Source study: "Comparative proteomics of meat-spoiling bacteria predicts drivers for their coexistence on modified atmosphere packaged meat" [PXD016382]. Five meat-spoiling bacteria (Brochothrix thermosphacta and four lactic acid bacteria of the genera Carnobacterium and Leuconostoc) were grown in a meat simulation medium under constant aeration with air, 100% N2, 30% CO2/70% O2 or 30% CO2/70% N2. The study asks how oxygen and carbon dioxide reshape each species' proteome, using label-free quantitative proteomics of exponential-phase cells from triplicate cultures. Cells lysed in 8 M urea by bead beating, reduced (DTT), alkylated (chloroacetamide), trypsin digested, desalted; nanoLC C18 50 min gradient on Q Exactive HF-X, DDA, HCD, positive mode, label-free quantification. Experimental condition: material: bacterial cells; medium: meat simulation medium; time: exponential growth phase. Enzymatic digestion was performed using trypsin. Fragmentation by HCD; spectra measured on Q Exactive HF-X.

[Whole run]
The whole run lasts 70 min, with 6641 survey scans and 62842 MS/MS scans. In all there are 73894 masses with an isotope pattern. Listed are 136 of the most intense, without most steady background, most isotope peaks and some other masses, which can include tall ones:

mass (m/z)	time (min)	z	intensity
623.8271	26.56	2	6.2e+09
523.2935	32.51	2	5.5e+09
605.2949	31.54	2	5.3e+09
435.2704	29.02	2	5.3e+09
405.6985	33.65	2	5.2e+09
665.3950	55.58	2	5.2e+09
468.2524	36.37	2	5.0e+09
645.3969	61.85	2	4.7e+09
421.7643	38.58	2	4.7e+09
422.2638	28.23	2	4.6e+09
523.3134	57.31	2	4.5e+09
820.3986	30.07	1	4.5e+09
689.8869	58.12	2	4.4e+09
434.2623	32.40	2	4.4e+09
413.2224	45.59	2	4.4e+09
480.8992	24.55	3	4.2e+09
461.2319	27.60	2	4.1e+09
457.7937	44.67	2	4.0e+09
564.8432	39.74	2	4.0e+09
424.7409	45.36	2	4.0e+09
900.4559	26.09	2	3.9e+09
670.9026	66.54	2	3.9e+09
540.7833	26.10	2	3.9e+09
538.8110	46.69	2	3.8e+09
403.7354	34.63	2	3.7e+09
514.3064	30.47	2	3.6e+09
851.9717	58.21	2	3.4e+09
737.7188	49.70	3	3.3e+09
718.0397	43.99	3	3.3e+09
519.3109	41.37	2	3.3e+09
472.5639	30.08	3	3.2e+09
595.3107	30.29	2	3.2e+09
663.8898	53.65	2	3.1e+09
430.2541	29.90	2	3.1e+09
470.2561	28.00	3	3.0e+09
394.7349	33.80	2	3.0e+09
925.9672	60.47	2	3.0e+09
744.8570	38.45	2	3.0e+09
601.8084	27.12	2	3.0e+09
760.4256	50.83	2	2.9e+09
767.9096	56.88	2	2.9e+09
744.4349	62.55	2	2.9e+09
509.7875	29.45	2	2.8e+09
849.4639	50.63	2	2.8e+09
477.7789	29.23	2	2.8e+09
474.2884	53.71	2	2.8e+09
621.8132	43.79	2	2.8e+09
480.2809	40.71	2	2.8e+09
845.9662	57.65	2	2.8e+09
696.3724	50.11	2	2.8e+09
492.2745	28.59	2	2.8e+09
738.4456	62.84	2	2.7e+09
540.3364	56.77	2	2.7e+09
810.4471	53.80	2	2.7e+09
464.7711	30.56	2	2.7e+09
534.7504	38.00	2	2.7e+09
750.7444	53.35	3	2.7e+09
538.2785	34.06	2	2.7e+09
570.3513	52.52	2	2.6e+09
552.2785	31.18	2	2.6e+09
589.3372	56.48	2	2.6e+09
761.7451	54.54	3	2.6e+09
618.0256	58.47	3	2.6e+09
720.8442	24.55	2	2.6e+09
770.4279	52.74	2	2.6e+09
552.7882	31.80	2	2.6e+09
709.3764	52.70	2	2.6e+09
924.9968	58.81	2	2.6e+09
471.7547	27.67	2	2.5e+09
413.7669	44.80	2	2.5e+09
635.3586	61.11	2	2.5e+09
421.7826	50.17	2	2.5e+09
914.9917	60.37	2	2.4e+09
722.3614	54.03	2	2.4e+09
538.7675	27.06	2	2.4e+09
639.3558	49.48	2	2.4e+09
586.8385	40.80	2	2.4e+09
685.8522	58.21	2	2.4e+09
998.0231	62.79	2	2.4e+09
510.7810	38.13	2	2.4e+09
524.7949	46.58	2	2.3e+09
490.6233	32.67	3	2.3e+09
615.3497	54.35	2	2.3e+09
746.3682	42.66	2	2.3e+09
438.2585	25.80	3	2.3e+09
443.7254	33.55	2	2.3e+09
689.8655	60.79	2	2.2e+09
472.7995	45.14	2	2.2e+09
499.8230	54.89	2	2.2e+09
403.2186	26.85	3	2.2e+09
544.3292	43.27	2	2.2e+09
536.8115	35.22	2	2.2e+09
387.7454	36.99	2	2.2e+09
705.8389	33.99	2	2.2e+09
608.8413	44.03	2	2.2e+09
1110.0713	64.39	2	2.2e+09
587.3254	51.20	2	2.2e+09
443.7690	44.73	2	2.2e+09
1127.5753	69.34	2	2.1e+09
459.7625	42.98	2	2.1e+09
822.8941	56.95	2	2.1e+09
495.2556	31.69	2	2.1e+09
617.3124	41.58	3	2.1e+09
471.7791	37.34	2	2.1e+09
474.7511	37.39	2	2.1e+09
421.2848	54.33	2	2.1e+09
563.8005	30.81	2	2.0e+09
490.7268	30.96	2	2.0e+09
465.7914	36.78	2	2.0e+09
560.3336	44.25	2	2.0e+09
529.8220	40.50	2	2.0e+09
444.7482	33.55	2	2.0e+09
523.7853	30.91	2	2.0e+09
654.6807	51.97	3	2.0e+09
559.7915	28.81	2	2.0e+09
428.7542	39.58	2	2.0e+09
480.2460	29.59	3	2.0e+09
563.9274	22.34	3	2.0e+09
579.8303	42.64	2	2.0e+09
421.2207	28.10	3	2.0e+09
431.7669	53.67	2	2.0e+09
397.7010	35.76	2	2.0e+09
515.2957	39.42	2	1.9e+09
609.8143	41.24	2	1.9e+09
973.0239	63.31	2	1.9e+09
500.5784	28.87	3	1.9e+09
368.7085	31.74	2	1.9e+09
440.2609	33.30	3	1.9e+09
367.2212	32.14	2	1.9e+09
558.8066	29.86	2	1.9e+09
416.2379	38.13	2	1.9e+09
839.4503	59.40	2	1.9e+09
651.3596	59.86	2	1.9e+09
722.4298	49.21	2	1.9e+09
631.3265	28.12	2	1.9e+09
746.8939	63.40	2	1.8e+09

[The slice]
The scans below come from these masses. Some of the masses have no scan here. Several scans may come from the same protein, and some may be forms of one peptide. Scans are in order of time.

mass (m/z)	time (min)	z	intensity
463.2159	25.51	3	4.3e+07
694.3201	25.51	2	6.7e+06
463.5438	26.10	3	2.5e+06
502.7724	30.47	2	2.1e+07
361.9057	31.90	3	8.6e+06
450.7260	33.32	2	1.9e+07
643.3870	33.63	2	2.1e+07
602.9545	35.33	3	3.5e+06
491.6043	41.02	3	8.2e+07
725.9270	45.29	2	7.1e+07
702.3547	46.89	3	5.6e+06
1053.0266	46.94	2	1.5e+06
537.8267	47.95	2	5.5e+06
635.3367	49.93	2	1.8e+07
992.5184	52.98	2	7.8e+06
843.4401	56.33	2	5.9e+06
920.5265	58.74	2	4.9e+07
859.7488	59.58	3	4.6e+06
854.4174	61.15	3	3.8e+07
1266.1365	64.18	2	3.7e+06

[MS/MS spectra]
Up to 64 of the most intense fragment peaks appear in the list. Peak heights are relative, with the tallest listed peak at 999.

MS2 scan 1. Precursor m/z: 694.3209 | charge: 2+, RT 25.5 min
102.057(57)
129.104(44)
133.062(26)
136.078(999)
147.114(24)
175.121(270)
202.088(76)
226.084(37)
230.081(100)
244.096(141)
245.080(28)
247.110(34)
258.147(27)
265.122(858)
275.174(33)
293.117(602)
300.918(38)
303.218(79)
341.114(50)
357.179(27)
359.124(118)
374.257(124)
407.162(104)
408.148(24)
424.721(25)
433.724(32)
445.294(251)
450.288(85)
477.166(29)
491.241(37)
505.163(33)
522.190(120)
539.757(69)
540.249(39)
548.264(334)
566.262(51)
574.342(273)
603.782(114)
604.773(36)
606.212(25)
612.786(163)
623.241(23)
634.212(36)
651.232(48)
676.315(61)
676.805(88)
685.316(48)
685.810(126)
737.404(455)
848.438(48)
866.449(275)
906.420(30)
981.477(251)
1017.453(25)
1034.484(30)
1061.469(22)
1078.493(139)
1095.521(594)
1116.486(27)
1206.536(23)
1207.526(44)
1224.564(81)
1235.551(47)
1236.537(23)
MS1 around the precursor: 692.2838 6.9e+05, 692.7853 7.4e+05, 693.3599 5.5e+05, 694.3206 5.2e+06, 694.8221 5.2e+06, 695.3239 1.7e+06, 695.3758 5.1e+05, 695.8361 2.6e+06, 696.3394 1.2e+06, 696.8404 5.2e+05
ID: YENDEYEAAKR
P(correct): 99%
Next best: none in contention
Matched peaks: 102.057 is immonium E, 136.078 is immonium Y, 175.121 is y_1, 226.084 is internal EN-H2O, 230.081 is internal ND, 244.096 is internal EN, 245.080 is internal DE, 265.122 is a_2, 293.117 is b_2, 303.218 is y_2, 341.114 is internal END-H2O, 359.124 is internal END, 374.257 is y_3, 407.162 is b_3, 408.148 is internal DEY, 424.721 is y_7-H2O²⁺, 433.724 is y_7²⁺, 445.294 is y_4, 491.241 is y_8²⁺, 505.163 is b_4-NH3, 522.190 is b_4, 539.757 is y_9-NH3²⁺, 548.264 is y_9²⁺, 574.342 is y_5, 603.782 is y_10-H2O²⁺, 612.786 is y_10²⁺, 623.241 is a_5, 634.212 is b_5-NH3, 651.232 is b_5, 685.316 is precursor-H2O²⁺, 685.810 is precursor-NH3²⁺, 737.404 is y_6, 848.438 is y_7-H2O, 866.449 is y_7, 981.477 is y_8, 1078.493 is y_9-NH3, 1095.521 is y_9, 1224.564 is y_10

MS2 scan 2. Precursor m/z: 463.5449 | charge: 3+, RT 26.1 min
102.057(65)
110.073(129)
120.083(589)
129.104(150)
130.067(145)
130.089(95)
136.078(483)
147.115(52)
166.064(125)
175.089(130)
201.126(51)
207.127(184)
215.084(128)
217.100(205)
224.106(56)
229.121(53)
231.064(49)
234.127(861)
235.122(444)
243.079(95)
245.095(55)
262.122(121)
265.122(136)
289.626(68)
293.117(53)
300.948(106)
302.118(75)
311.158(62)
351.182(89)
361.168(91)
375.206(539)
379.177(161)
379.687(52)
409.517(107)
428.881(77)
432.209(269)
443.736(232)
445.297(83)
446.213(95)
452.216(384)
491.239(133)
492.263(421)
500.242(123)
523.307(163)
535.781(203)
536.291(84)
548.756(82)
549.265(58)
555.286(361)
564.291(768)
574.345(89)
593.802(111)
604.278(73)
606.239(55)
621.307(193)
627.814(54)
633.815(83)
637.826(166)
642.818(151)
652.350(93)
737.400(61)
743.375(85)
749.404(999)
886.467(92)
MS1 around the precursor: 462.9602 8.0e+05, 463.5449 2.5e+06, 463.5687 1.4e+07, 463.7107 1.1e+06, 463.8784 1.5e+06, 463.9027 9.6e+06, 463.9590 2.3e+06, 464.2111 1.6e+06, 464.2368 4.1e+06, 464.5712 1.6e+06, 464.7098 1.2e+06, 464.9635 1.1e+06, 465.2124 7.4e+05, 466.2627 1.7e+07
ID: no reliable match

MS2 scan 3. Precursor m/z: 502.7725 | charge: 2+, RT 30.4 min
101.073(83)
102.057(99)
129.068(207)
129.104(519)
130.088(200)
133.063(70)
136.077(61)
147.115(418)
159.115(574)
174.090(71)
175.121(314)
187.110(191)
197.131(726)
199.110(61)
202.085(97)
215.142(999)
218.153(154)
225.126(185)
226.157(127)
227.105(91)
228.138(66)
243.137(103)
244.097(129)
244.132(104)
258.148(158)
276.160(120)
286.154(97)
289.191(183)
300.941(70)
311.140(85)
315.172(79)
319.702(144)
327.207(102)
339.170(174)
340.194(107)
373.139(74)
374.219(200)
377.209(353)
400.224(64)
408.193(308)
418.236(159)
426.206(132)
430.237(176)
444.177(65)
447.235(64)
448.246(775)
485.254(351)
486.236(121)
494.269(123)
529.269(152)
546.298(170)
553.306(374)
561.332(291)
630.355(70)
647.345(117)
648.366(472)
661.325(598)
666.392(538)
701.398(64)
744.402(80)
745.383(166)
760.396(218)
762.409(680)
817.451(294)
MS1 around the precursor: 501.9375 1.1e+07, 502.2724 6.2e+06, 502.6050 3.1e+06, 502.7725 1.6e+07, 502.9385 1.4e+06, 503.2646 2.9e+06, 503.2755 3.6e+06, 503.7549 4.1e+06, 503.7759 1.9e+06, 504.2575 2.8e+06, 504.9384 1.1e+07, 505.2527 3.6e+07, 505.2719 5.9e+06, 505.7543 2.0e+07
ID: EINSIATEK
P(correct): 99%
Next best: none in contention
Matched peaks: 102.057 is a_1, 129.104 is y_1-H2O, 130.088 is y_1-NH3, 147.115 is y_1, 215.142 is a_2, 225.126 is b_2-H2O, 243.137 is b_2, 258.148 is y_2-H2O, 276.160 is y_2, 315.172 is internal INS, 339.170 is b_3-H2O, 377.209 is y_3, 426.206 is b_4-H2O, 430.237 is y_4-H2O, 448.246 is y_4, 561.332 is y_5, 630.355 is y_6-H2O, 648.366 is y_6, 744.402 is y_7-H2O, 745.383 is y_7-NH3, 762.409 is y_7

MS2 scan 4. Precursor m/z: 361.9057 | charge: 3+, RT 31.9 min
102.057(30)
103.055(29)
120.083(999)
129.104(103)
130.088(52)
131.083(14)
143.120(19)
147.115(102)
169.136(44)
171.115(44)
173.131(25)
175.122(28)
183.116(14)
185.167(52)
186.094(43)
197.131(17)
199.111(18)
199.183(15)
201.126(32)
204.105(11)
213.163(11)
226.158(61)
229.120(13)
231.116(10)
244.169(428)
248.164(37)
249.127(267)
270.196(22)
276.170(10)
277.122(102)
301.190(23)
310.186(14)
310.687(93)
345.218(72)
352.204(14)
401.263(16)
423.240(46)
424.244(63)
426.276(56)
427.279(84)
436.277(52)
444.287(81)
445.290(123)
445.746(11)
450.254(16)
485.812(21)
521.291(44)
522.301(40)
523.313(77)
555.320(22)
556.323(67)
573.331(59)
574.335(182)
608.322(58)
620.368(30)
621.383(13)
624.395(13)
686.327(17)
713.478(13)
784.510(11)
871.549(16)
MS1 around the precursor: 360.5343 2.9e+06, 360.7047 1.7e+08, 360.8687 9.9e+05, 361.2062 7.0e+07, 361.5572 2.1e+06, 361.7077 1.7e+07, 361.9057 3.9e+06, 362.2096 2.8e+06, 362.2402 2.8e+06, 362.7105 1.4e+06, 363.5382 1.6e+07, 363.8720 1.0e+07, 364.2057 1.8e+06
ID: IVSAIRPVTK
P(correct): 90%
Next best: none in contention
Matched peaks: 129.104 is y_1-H2O, 130.088 is y_1-NH3, 147.115 is y_1, 185.167 is a_2, 213.163 is b_2, 248.164 is y_2, 426.276 is y_4-H2O, 436.277 is y_8²⁺, 444.287 is y_4, 485.812 is y_9²⁺, 713.478 is y_6, 784.510 is y_7, 871.549 is y_8

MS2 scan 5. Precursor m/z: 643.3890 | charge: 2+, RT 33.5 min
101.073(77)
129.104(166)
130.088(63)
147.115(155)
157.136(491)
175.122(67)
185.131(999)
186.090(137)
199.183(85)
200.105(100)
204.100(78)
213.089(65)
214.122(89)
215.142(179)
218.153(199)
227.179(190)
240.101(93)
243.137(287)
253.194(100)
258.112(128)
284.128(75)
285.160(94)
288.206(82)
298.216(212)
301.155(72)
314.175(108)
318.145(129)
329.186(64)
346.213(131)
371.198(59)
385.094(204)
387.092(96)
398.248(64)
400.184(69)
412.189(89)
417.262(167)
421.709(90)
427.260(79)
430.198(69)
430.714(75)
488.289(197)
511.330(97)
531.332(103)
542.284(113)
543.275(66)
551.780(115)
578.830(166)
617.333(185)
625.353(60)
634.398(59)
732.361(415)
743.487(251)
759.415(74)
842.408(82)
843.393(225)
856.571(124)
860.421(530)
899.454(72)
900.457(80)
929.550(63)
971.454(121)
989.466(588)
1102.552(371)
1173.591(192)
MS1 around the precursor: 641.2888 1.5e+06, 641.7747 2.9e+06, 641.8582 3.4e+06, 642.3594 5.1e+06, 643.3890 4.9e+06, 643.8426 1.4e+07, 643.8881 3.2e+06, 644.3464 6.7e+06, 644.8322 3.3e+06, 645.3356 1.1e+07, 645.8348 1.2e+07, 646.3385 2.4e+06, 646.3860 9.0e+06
ID: ETAQIVLAANKK
P(correct): 90%
Next best: none in contention
Matched peaks: 101.073 is immonium Q, 129.104 is y_1-H2O, 130.088 is y_1-NH3, 147.115 is y_1, 213.089 is b_2-H2O, 284.128 is b_3-H2O, 412.189 is b_4-H2O, 430.198 is b_4, 531.332 is y_5, 743.487 is y_7, 856.571 is y_8
Likely also present: IALEQDEAAQAK, charge 2, m/z 643.84; its peaks: 185.131 is b_2, 218.153 is y_2, 298.216 is b_3, 346.213 is y_3, 427.260 is b_4, 488.289 is y_5, 617.333 is y_6, 732.361 is y_7, 860.421 is y_8, 989.466 is y_9, 1102.552 is y_10, 1173.591 is y_11

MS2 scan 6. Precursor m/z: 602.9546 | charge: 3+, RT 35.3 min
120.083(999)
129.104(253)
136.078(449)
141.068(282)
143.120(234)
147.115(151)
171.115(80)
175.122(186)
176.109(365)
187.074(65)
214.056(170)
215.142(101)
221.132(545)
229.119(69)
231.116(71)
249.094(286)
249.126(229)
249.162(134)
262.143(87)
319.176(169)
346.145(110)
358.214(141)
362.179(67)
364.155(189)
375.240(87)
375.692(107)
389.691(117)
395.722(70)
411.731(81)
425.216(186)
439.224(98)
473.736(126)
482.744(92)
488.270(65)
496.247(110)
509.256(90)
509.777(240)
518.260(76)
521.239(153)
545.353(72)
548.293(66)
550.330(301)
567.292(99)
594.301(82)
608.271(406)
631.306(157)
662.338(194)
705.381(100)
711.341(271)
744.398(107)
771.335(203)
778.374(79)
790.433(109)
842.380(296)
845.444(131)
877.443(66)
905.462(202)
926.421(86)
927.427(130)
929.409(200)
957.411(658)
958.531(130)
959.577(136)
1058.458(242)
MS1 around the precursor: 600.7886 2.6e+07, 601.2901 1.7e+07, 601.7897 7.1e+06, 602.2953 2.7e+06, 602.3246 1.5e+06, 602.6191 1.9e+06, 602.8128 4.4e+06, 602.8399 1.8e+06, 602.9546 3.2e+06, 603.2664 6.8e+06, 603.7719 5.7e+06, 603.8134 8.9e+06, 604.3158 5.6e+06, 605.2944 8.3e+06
ID: GLADHHFVSAYSSDSGR at M+1
P(correct): 99%
Next best: none in contention
Matched peaks: 120.083 is immonium F, 136.078 is immonium Y, 143.120 is a_2, 171.115 is b_2, 175.122 is y_1, 319.176 is y_3, 389.691 is b_7²⁺, 439.224 is b_8²⁺, 473.736 is b_9-H2O²⁺, 482.744 is b_9²⁺, 509.256 is b_10-H2O²⁺, 518.260 is b_10²⁺, 521.239 is y_5, 608.271 is y_6, 631.306 is b_6, 771.335 is y_7, 778.374 is b_7, 842.380 is y_8, 877.443 is b_8, 929.409 is y_9

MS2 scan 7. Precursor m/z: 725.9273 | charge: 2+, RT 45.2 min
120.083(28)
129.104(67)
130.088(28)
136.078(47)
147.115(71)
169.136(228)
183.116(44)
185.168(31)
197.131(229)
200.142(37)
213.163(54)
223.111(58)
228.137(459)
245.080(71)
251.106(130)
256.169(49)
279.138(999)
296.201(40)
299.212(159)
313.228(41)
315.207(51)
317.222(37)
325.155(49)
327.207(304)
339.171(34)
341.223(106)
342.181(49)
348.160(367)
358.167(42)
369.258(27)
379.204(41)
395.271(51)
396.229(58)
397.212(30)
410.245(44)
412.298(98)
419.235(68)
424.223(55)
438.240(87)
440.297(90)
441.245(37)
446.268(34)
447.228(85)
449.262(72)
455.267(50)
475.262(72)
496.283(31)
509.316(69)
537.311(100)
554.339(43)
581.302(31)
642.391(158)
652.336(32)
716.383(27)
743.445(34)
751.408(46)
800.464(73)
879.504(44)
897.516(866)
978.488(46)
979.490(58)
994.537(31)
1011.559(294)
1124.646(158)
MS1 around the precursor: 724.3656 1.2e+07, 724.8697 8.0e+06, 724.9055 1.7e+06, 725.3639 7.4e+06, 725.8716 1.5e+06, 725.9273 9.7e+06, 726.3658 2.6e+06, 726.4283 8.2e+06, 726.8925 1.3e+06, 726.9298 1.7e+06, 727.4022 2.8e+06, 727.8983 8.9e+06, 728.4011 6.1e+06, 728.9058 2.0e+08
ID: AGVVLNPGTPVEAVK
P(correct): 99%
Next best: none in contention
Matched peaks: 129.104 is y_1-H2O, 130.088 is y_1-NH3, 147.115 is y_1, 200.142 is a_3, 228.137 is b_3, 256.169 is internal GVV, 299.212 is y_3-H2O, 317.222 is y_3, 327.207 is b_4, 369.258 is internal GVVL, 397.212 is internal PVEA, 412.298 is a_5, 440.297 is b_5, 446.268 is y_4, 449.262 is y_9²⁺, 496.283 is internal PVEAV, 537.311 is b_6-NH3, 554.339 is b_6, 581.302 is internal PGTPVE, 642.391 is y_6, 743.445 is y_7, 800.464 is y_8, 879.504 is y_9-H2O, 897.516 is y_9, 994.537 is y_10-NH3, 1011.559 is y_10, 1124.646 is y_11

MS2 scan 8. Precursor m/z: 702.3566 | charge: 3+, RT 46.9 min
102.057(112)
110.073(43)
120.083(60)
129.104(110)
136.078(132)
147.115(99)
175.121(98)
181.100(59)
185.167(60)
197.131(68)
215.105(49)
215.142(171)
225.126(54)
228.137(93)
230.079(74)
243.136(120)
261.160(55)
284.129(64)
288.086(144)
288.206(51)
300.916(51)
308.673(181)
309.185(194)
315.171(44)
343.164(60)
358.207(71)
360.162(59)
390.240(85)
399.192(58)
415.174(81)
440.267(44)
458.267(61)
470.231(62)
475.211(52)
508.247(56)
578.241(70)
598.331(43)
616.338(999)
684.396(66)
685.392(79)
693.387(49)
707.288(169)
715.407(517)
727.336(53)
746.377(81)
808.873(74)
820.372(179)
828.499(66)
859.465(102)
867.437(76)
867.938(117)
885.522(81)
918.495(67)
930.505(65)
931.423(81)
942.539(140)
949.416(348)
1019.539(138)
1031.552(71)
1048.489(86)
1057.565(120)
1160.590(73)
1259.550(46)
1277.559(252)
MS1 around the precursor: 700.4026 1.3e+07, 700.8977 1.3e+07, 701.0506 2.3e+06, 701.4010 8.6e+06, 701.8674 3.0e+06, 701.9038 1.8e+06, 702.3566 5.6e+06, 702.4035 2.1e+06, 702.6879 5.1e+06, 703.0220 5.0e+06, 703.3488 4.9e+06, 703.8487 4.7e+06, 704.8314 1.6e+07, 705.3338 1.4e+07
ID: NYHYEIEVDGGIVPETAAK
P(correct): 99%
Next best: none in contention
Matched peaks: 102.057 is immonium E, 110.073 is immonium H, 129.104 is y_1-H2O, 136.078 is immonium Y, 147.115 is y_1, 197.131 is internal VP, 215.105 is internal VD, 215.142 is internal EI-CO, 225.126 is internal EI-H2O, 228.137 is internal GGI, 230.079 is internal DGG, 243.136 is internal EI, 308.673 is y_6²⁺, 343.164 is internal DGGI, 358.207 is y_7²⁺, 390.240 is y_4, 399.192 is internal PETA, 415.174 is b_3, 470.231 is internal PETAA, 475.211 is b_7²⁺, 578.241 is b_4, 598.331 is y_6-H2O, 616.338 is y_6, 707.288 is b_5, 715.407 is y_7, 820.372 is b_6, 828.499 is y_8, 885.522 is y_9, 942.539 is y_10, 949.416 is b_7, 1048.489 is b_8, 1057.565 is y_11, 1259.550 is b_11-H2O, 1277.559 is b_11

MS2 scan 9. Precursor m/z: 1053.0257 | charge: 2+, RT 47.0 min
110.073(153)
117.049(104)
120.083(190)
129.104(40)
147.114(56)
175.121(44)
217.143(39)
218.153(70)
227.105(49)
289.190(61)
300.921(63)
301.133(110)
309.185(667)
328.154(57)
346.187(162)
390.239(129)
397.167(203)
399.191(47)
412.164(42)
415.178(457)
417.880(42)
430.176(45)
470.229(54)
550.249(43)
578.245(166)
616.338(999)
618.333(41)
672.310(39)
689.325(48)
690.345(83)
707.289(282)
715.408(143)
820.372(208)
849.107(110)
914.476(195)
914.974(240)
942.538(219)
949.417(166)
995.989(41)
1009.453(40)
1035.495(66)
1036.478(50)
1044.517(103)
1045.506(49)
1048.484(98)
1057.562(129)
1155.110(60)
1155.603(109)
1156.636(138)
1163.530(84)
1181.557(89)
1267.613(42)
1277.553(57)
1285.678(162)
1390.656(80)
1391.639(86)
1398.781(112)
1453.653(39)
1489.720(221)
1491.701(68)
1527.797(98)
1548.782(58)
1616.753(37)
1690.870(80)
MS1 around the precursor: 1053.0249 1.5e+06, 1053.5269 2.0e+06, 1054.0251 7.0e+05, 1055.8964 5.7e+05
Same neutral mass as scan 8, in a different charge state and at about the same time. Shared peaks include that scan's b_8, b_11, y_1, y_4, y_6, y_7, y_10 and y_11.
ID: NYHYEIEVDGGIVPETAAK
P(correct): 99%
Next best: none in contention
Matched peaks: 110.073 is immonium H, 129.104 is y_1-H2O, 147.114 is y_1, 218.153 is y_2, 227.105 is internal PE, 289.190 is y_3, 301.133 is internal YH, 328.154 is internal PET, 390.239 is y_4, 397.167 is b_3-H2O, 399.191 is internal PETA, 412.164 is internal HYE-H2O, 415.178 is b_3, 430.176 is internal HYE, 470.229 is internal PETAA, 550.249 is a_4, 578.245 is b_4, 616.338 is y_6, 707.289 is b_5, 715.408 is y_7, 820.372 is b_6, 914.476 is y_17²⁺, 914.974 is y_17²⁺ M+1, 942.538 is y_10, 949.417 is b_7, 995.989 is y_18²⁺, 1044.517 is precursor-NH3²⁺, 1048.484 is b_8, 1057.562 is y_11, 1156.636 is y_12, 1163.530 is b_9, 1277.553 is b_11, 1285.678 is y_13, 1390.656 is b_12, 1398.781 is y_14, 1489.720 is b_13, 1527.797 is y_15, 1690.870 is y_16

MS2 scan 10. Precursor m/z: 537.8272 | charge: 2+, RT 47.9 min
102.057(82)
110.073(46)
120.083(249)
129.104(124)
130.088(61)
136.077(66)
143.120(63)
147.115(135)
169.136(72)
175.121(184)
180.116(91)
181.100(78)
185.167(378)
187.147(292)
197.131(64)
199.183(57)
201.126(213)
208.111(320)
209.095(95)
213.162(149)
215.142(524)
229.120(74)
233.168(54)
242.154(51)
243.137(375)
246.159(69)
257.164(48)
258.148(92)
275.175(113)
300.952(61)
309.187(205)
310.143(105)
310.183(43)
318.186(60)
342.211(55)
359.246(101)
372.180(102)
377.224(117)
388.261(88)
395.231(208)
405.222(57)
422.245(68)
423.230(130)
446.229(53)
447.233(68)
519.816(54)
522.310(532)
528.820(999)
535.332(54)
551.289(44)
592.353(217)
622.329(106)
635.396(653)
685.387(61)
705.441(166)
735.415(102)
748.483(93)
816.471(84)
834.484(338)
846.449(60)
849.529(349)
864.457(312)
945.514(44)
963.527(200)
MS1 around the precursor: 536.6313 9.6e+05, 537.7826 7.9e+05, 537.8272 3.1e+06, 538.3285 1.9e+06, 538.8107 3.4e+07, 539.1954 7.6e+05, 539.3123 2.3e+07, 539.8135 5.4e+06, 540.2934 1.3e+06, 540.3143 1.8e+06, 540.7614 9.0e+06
ID: QPTIIYLAR
P(correct): 99%
Next best: none in contention
Matched peaks: 136.077 is immonium Y, 175.121 is y_1, 208.111 is b_2-H2O, 209.095 is b_2-NH3, 246.159 is y_2, 310.143 is b_3-NH3, 359.246 is y_3, 422.245 is b_4-H2O, 423.230 is b_4-NH3, 522.310 is y_4, 528.820 is precursor-H2O²⁺, 535.332 is b_5-H2O, 635.396 is y_5, 748.483 is y_6, 849.529 is y_7
Likely also present: IVELAEGFAK, charge 2, m/z 538.81; its peaks: 147.115 is y_1, 213.162 is b_2, 551.289 is y_5, 622.329 is y_6, 735.415 is y_7, 864.457 is y_8, 963.527 is y_9

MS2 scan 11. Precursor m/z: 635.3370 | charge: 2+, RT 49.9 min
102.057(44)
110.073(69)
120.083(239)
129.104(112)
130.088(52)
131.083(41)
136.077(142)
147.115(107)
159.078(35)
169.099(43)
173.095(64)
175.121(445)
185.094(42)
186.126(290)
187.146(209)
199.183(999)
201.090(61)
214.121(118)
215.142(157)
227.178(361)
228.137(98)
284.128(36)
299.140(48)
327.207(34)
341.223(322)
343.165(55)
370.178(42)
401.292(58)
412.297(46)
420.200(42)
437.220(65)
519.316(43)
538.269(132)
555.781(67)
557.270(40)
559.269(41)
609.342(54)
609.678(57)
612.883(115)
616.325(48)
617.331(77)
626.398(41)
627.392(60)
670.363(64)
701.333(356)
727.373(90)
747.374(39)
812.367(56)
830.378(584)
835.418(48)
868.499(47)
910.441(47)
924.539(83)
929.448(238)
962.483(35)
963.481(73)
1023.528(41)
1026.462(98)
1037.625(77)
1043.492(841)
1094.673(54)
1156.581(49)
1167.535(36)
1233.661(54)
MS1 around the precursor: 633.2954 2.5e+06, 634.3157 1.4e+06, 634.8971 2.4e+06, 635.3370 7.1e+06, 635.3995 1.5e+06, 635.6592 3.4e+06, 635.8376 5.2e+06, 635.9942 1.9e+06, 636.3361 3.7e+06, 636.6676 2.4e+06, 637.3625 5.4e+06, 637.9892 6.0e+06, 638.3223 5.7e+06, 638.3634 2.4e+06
ID: LINVEYTFDR
P(correct): 99%
Next best: none in contention
Matched peaks: 102.057 is immonium E, 120.083 is immonium F, 136.077 is immonium Y, 175.121 is y_1, 186.126 is internal NV-CO, 199.183 is a_2, 214.121 is internal NV, 227.178 is b_2, 228.137 is internal IN, 327.207 is internal INV, 341.223 is b_3, 343.165 is internal NVE, 437.220 is y_3, 538.269 is y_4, 701.333 is y_5, 812.367 is y_6-H2O, 830.378 is y_6, 929.448 is y_7, 1026.462 is y_8-NH3, 1043.492 is y_8, 1156.581 is y_9
Likely also present: EATPSNAPILYMHGAFGK, charge 3, m/z 635.32; its peaks: 147.115 is y_1, 201.090 is b_2, 616.325 is y_6, 747.374 is y_7, 910.441 is y_8, 1233.661 is y_11

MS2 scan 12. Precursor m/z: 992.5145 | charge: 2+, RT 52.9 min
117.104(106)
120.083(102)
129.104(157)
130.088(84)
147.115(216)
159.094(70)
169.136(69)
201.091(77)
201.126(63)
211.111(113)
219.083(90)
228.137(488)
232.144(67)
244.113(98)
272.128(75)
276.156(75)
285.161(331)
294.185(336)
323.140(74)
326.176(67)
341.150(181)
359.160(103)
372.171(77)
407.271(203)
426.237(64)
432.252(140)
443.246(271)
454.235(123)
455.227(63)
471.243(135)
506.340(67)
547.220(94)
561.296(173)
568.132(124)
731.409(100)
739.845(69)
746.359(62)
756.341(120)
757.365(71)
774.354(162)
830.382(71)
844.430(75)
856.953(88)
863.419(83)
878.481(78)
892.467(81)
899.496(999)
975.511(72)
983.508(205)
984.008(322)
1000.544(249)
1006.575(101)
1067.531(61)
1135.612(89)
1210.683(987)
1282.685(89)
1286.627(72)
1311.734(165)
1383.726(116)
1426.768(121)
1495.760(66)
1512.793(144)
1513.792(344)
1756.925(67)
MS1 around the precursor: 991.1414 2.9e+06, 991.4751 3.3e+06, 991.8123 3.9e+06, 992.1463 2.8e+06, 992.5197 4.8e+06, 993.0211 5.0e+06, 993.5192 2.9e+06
ID: VQGWSDTPLTPAGIEGVEK
P(correct): 99%
Next best: none in contention
Matched peaks: 129.104 is y_1-H2O, 130.088 is y_1-NH3, 147.115 is y_1, 159.094 is immonium W, 211.111 is b_2-NH3, 228.137 is b_2, 244.113 is internal GW, 276.156 is y_2, 285.161 is b_3, 372.171 is internal QGW, 432.252 is y_4, 443.246 is a_4, 471.243 is b_4, 561.296 is y_5, 731.409 is y_7, 746.359 is a_7, 756.341 is b_7-H2O, 774.354 is b_7, 899.496 is y_9, 983.508 is precursor-H2O²⁺, 984.008 is precursor-NH3²⁺, 1000.544 is y_10, 1067.531 is b_10-H2O, 1210.683 is y_12, 1311.734 is y_13, 1426.768 is y_14, 1513.792 is y_15

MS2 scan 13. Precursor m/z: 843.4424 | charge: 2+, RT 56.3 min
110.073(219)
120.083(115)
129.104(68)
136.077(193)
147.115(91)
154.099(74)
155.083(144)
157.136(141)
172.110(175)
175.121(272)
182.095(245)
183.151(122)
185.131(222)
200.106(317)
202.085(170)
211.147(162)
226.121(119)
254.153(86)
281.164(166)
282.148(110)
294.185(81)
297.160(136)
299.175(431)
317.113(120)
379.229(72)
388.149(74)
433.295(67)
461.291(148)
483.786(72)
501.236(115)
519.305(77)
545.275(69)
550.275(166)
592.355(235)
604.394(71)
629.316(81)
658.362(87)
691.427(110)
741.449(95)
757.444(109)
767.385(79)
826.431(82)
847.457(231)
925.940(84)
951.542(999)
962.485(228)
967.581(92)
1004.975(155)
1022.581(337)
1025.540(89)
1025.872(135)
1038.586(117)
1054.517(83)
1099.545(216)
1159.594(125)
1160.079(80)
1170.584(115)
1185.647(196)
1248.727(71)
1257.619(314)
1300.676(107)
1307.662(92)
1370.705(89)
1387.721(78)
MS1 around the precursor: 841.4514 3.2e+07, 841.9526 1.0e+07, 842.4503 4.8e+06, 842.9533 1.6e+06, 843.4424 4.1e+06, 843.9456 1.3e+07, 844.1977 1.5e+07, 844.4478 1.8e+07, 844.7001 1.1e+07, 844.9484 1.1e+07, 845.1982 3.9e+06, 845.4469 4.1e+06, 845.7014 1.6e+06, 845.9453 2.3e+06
ID: LANSDYAPYVGQLFK
P(correct): 99%
Next best: none in contention
Matched peaks: 120.083 is immonium F, 129.104 is y_1-H2O, 136.077 is immonium Y, 147.115 is y_1, 157.136 is a_2, 185.131 is b_2, 281.164 is b_3-H2O, 282.148 is b_3-NH3, 294.185 is y_2, 299.175 is b_3, 317.113 is internal NSD, 388.149 is internal ANSD, 501.236 is b_5, 592.355 is y_5, 658.362 is internal PYVGQL, 691.427 is y_6, 951.542 is y_8, 1022.581 is y_9, 1185.647 is y_10, 1300.676 is y_11
Likely also present: QAVPLIHPQAPLVGTGMEYISAHDSGAALIC[Carbamidomethyl]R, charge 4, m/z 843.95; its peaks: 175.121 is y_1, 200.106 is b_2, 847.457 is y_8, 962.485 is y_9, 1099.545 is y_10, 1170.584 is y_11, 1257.619 is y_12, 1370.705 is y_13

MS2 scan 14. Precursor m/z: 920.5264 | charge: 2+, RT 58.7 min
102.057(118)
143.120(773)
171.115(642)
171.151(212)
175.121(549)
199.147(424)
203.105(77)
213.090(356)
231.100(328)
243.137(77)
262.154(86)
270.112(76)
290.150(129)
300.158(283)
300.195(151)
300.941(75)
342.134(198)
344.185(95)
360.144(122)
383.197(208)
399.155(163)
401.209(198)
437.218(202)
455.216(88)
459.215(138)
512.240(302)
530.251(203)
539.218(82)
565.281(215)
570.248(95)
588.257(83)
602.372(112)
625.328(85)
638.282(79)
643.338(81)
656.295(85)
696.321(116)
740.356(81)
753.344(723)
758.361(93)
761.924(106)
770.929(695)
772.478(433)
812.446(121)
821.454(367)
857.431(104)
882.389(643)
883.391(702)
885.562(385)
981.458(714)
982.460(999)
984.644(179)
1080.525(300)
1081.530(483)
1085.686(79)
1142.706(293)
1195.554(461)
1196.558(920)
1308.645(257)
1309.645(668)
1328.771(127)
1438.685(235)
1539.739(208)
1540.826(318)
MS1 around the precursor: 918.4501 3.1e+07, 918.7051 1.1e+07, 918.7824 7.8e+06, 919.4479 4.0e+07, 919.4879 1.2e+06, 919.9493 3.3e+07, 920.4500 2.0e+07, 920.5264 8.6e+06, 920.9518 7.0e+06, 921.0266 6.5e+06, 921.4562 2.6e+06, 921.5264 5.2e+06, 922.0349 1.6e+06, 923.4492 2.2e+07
ID: VVTPDGEGTVIGLNLLSR
P(correct): 99%
Next best: none in contention
Matched peaks: 102.057 is immonium E, 171.151 is a_2, 175.121 is y_1, 199.147 is b_2, 262.154 is y_2, 270.112 is internal PDG, 300.195 is b_3, 399.155 is internal PDGE, 602.372 is y_5, 761.924 is y_15-H2O²⁺, 770.929 is y_15²⁺, 772.478 is y_7, 812.446 is y_16-H2O²⁺, 821.454 is y_16²⁺, 885.562 is y_8, 1085.686 is y_10, 1142.706 is y_11, 1328.771 is y_13
Likely also present: GIETELDVVEGMQFDR, charge 2, m/z 919.45; its peaks: 171.115 is b_2, 290.150 is y_2, 300.158 is b_3, 401.209 is b_4, 437.218 is y_3, 530.251 is b_5, 565.281 is y_4, 643.338 is b_6, 696.321 is y_5, 753.344 is y_6, 758.361 is b_7, 857.431 is b_8, 882.389 is y_7, 981.458 is y_8, 1080.525 is y_9, 1195.554 is y_10, 1308.645 is y_11

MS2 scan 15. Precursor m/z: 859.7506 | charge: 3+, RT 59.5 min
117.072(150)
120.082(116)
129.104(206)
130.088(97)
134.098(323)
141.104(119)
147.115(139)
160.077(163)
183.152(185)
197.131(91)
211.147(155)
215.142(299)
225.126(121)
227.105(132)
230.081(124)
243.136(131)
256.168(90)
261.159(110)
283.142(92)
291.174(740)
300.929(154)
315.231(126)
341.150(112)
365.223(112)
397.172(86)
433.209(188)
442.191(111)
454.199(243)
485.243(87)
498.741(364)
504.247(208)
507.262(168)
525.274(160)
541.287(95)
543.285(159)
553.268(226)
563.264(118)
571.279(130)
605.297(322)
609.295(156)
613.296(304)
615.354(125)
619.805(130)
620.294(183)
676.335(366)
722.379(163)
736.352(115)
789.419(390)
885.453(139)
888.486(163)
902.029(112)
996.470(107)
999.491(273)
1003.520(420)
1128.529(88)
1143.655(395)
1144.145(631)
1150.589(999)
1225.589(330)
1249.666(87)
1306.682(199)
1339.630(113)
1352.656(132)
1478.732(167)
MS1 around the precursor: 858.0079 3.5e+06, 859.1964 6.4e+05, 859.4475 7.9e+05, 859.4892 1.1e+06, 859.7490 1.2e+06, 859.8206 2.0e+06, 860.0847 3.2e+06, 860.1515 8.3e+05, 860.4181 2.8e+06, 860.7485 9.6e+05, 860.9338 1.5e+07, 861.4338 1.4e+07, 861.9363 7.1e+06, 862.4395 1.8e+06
ID: LPLDC[Carbamidomethyl]HLM[Oxidation]IENPENYIEDFAK
P(correct): 99%
Next best: none in contention
Matched peaks: 120.082 is immonium F, 129.104 is y_1-H2O, 130.088 is y_1-NH3, 147.115 is y_1, 183.152 is a_2, 211.147 is b_2, 341.150 is internal ENP, 365.223 is y_3, 498.741 is b_8²⁺, 609.295 is y_5, 613.296 is y_10²⁺, 619.805 is b_10²⁺, 722.379 is y_6, 736.352 is b_6, 885.453 is y_7, 996.470 is b_8, 999.491 is y_8, 1128.529 is y_9, 1225.589 is y_10, 1339.630 is y_11, 1352.656 is b_11

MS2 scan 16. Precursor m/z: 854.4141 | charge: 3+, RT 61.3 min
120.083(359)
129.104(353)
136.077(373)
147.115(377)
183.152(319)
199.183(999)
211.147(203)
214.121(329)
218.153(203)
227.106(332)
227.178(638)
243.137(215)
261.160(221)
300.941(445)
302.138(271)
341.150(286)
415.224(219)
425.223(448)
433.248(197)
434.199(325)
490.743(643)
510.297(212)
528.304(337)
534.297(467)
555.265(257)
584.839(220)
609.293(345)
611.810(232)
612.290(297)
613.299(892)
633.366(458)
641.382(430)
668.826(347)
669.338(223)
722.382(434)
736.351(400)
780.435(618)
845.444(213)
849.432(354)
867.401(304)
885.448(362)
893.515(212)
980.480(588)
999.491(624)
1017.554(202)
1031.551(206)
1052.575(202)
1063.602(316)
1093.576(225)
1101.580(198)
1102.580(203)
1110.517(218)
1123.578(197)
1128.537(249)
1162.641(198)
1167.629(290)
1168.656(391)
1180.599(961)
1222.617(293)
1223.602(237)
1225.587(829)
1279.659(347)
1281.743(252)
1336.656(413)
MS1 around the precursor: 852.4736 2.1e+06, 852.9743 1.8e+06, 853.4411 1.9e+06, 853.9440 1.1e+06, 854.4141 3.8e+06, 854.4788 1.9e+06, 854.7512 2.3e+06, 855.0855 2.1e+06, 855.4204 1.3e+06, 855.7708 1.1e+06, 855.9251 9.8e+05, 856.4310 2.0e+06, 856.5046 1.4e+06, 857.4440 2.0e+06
Compared with scan 15, this peptide measures about 16.01 Da lighter. Shared peaks include scan 15's y_1, y_5, y_6, y_7, y_8, y_9, y_10 and y_10²⁺. Shifted by that mass, divided by the ion's charge: scan 15's b_8 to 980.480, b_8²⁺ to 490.743, b_10²⁺ to 611.810, b_11 to 1336.656.
ID: LPLDC[Carbamidomethyl]HLMIENPENYIEDFAK
P(correct): 90%
Next best: none in contention
Matched peaks: 120.083 is immonium F, 129.104 is y_1-H2O, 136.077 is immonium Y, 147.115 is y_1, 183.152 is a_2, 211.147 is b_2, 218.153 is y_2, 227.106 is internal PE, 243.137 is internal IE, 341.150 is internal ENP, 425.223 is b_7²⁺, 490.743 is b_8²⁺, 609.293 is y_5, 611.810 is b_10²⁺, 613.299 is y_10²⁺, 668.826 is b_11²⁺, 722.382 is y_6, 736.351 is b_6, 849.432 is b_7, 885.448 is y_7, 980.480 is b_8, 999.491 is y_8, 1093.576 is b_9, 1110.517 is y_9-H2O, 1128.537 is y_9, 1222.617 is b_10, 1225.587 is y_10, 1336.656 is b_11

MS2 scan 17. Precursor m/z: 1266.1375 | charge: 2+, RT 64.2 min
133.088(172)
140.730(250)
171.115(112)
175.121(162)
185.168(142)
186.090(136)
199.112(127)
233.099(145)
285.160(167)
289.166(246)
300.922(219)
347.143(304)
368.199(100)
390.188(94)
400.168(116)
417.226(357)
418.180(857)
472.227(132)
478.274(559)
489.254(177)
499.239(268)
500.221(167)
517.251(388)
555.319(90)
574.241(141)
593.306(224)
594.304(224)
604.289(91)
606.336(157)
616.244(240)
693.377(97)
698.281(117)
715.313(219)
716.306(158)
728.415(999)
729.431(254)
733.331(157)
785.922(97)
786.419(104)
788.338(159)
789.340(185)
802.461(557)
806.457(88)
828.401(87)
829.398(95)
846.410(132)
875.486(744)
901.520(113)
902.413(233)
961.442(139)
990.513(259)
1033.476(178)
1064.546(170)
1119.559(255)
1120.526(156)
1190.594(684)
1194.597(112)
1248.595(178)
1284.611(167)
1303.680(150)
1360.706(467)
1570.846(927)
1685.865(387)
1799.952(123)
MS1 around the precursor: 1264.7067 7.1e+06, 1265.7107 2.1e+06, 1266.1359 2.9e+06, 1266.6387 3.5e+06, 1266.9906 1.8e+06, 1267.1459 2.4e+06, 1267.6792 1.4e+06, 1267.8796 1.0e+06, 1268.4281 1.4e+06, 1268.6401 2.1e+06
ID: TMNAVSEIDPLGIAEDFPTLQNR
P(correct): 90%
Next best: none in contention
Matched peaks: 171.115 is internal AV, 175.121 is y_1, 186.090 is internal NA, 199.112 is internal PT, 233.099 is b_2, 285.160 is internal NAV, 289.166 is y_2, 347.143 is b_3, 390.188 is a_4, 400.168 is b_4-H2O, 417.226 is y_3, 418.180 is b_4, 489.254 is a_5, 499.239 is b_5-H2O, 500.221 is b_5-NH3, 517.251 is b_5, 604.289 is b_6, 715.313 is b_7-H2O, 716.306 is b_7-NH3, 728.415 is y_6, 733.331 is b_7, 785.922 is y_14²⁺, 786.419 is y_14²⁺ M+1, 828.401 is b_8-H2O, 846.410 is b_8, 875.486 is y_7, 961.442 is b_9, 990.513 is y_8, 1119.559 is y_9, 1190.594 is y_10, 1303.680 is y_11, 1360.706 is y_12, 1570.846 is y_14, 1685.865 is y_15

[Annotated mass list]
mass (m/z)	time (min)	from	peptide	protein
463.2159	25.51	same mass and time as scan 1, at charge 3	YENDEYEAAKR	Stage 0 sporulation family protein (A0AAW9K0I5)
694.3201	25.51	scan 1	YENDEYEAAKR	Stage 0 sporulation family protein (A0AAW9K0I5)
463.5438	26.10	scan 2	unknown	-
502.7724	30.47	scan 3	EINSIATEK	Stage 0 sporulation family protein (A0AAW9K0I5)
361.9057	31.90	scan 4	IVSAIRPVTK	rpe
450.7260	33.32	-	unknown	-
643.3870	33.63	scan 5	ETAQIVLAANKK	Histidine phosphatase family protein (A0AAW9JU06)
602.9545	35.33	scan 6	GLADHHFVSAYSSDSGR at M+1	Histidine phosphatase family protein (A0AAW9JU06)
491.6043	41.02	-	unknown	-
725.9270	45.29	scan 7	AGVVLNPGTPVEAVK	rpe
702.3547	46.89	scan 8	NYHYEIEVDGGIVPETAAK	rpe
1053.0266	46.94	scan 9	NYHYEIEVDGGIVPETAAK	rpe
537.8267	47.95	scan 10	QPTIIYLAR	Histidine phosphatase family protein (A0AAW9JU06)
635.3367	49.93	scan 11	LINVEYTFDR	Stage 0 sporulation family protein (A0AAW9K0I5)
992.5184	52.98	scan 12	VQGWSDTPLTPAGIEGVEK	Histidine phosphatase family protein (A0AAW9JU06)
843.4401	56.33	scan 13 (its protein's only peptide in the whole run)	LANSDYAPYVGQLFK	Chorismate mutase (A0AAW9K2J4) (rests on one peptide)
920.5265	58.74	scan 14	VVTPDGEGTVIGLNLLSR	Stage 0 sporulation family protein (A0AAW9K0I5)
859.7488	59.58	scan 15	LPLDC[Carbamidomethyl]HLM[Oxidation]IENPENYIEDFAK	rpe
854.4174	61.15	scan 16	LPLDC[Carbamidomethyl]HLMIENPENYIEDFAK	rpe
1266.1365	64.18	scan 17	TMNAVSEIDPLGIAEDFPTLQNR	Histidine phosphatase family protein (A0AAW9JU06)

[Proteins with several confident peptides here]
- Scans 1, 3, 11 and 14: 4 peptides of Stage 0 sporulation family protein (RAK27_12015, A0AAW9K0I5). These scans cover residues 62-70, 102-111, 207-217 and 226-243 of its 270 residues.
- Scans 4, 7, 8, 9, 15 and 16: 4 peptides of Ribulose-phosphate 3-epimerase (rpe, A0AAW9K3K8). These scans cover residues 49-79, 109-123 and 165-183 of its 216 residues.
- Scans 5, 6, 10, 12 and 17: 5 peptides of Histidine phosphatase family protein (RAK27_10075, A0AAW9JU06). These scans cover residues 6-14, 26-44, 48-64, 67-78 and 134-156 of its 228 residues.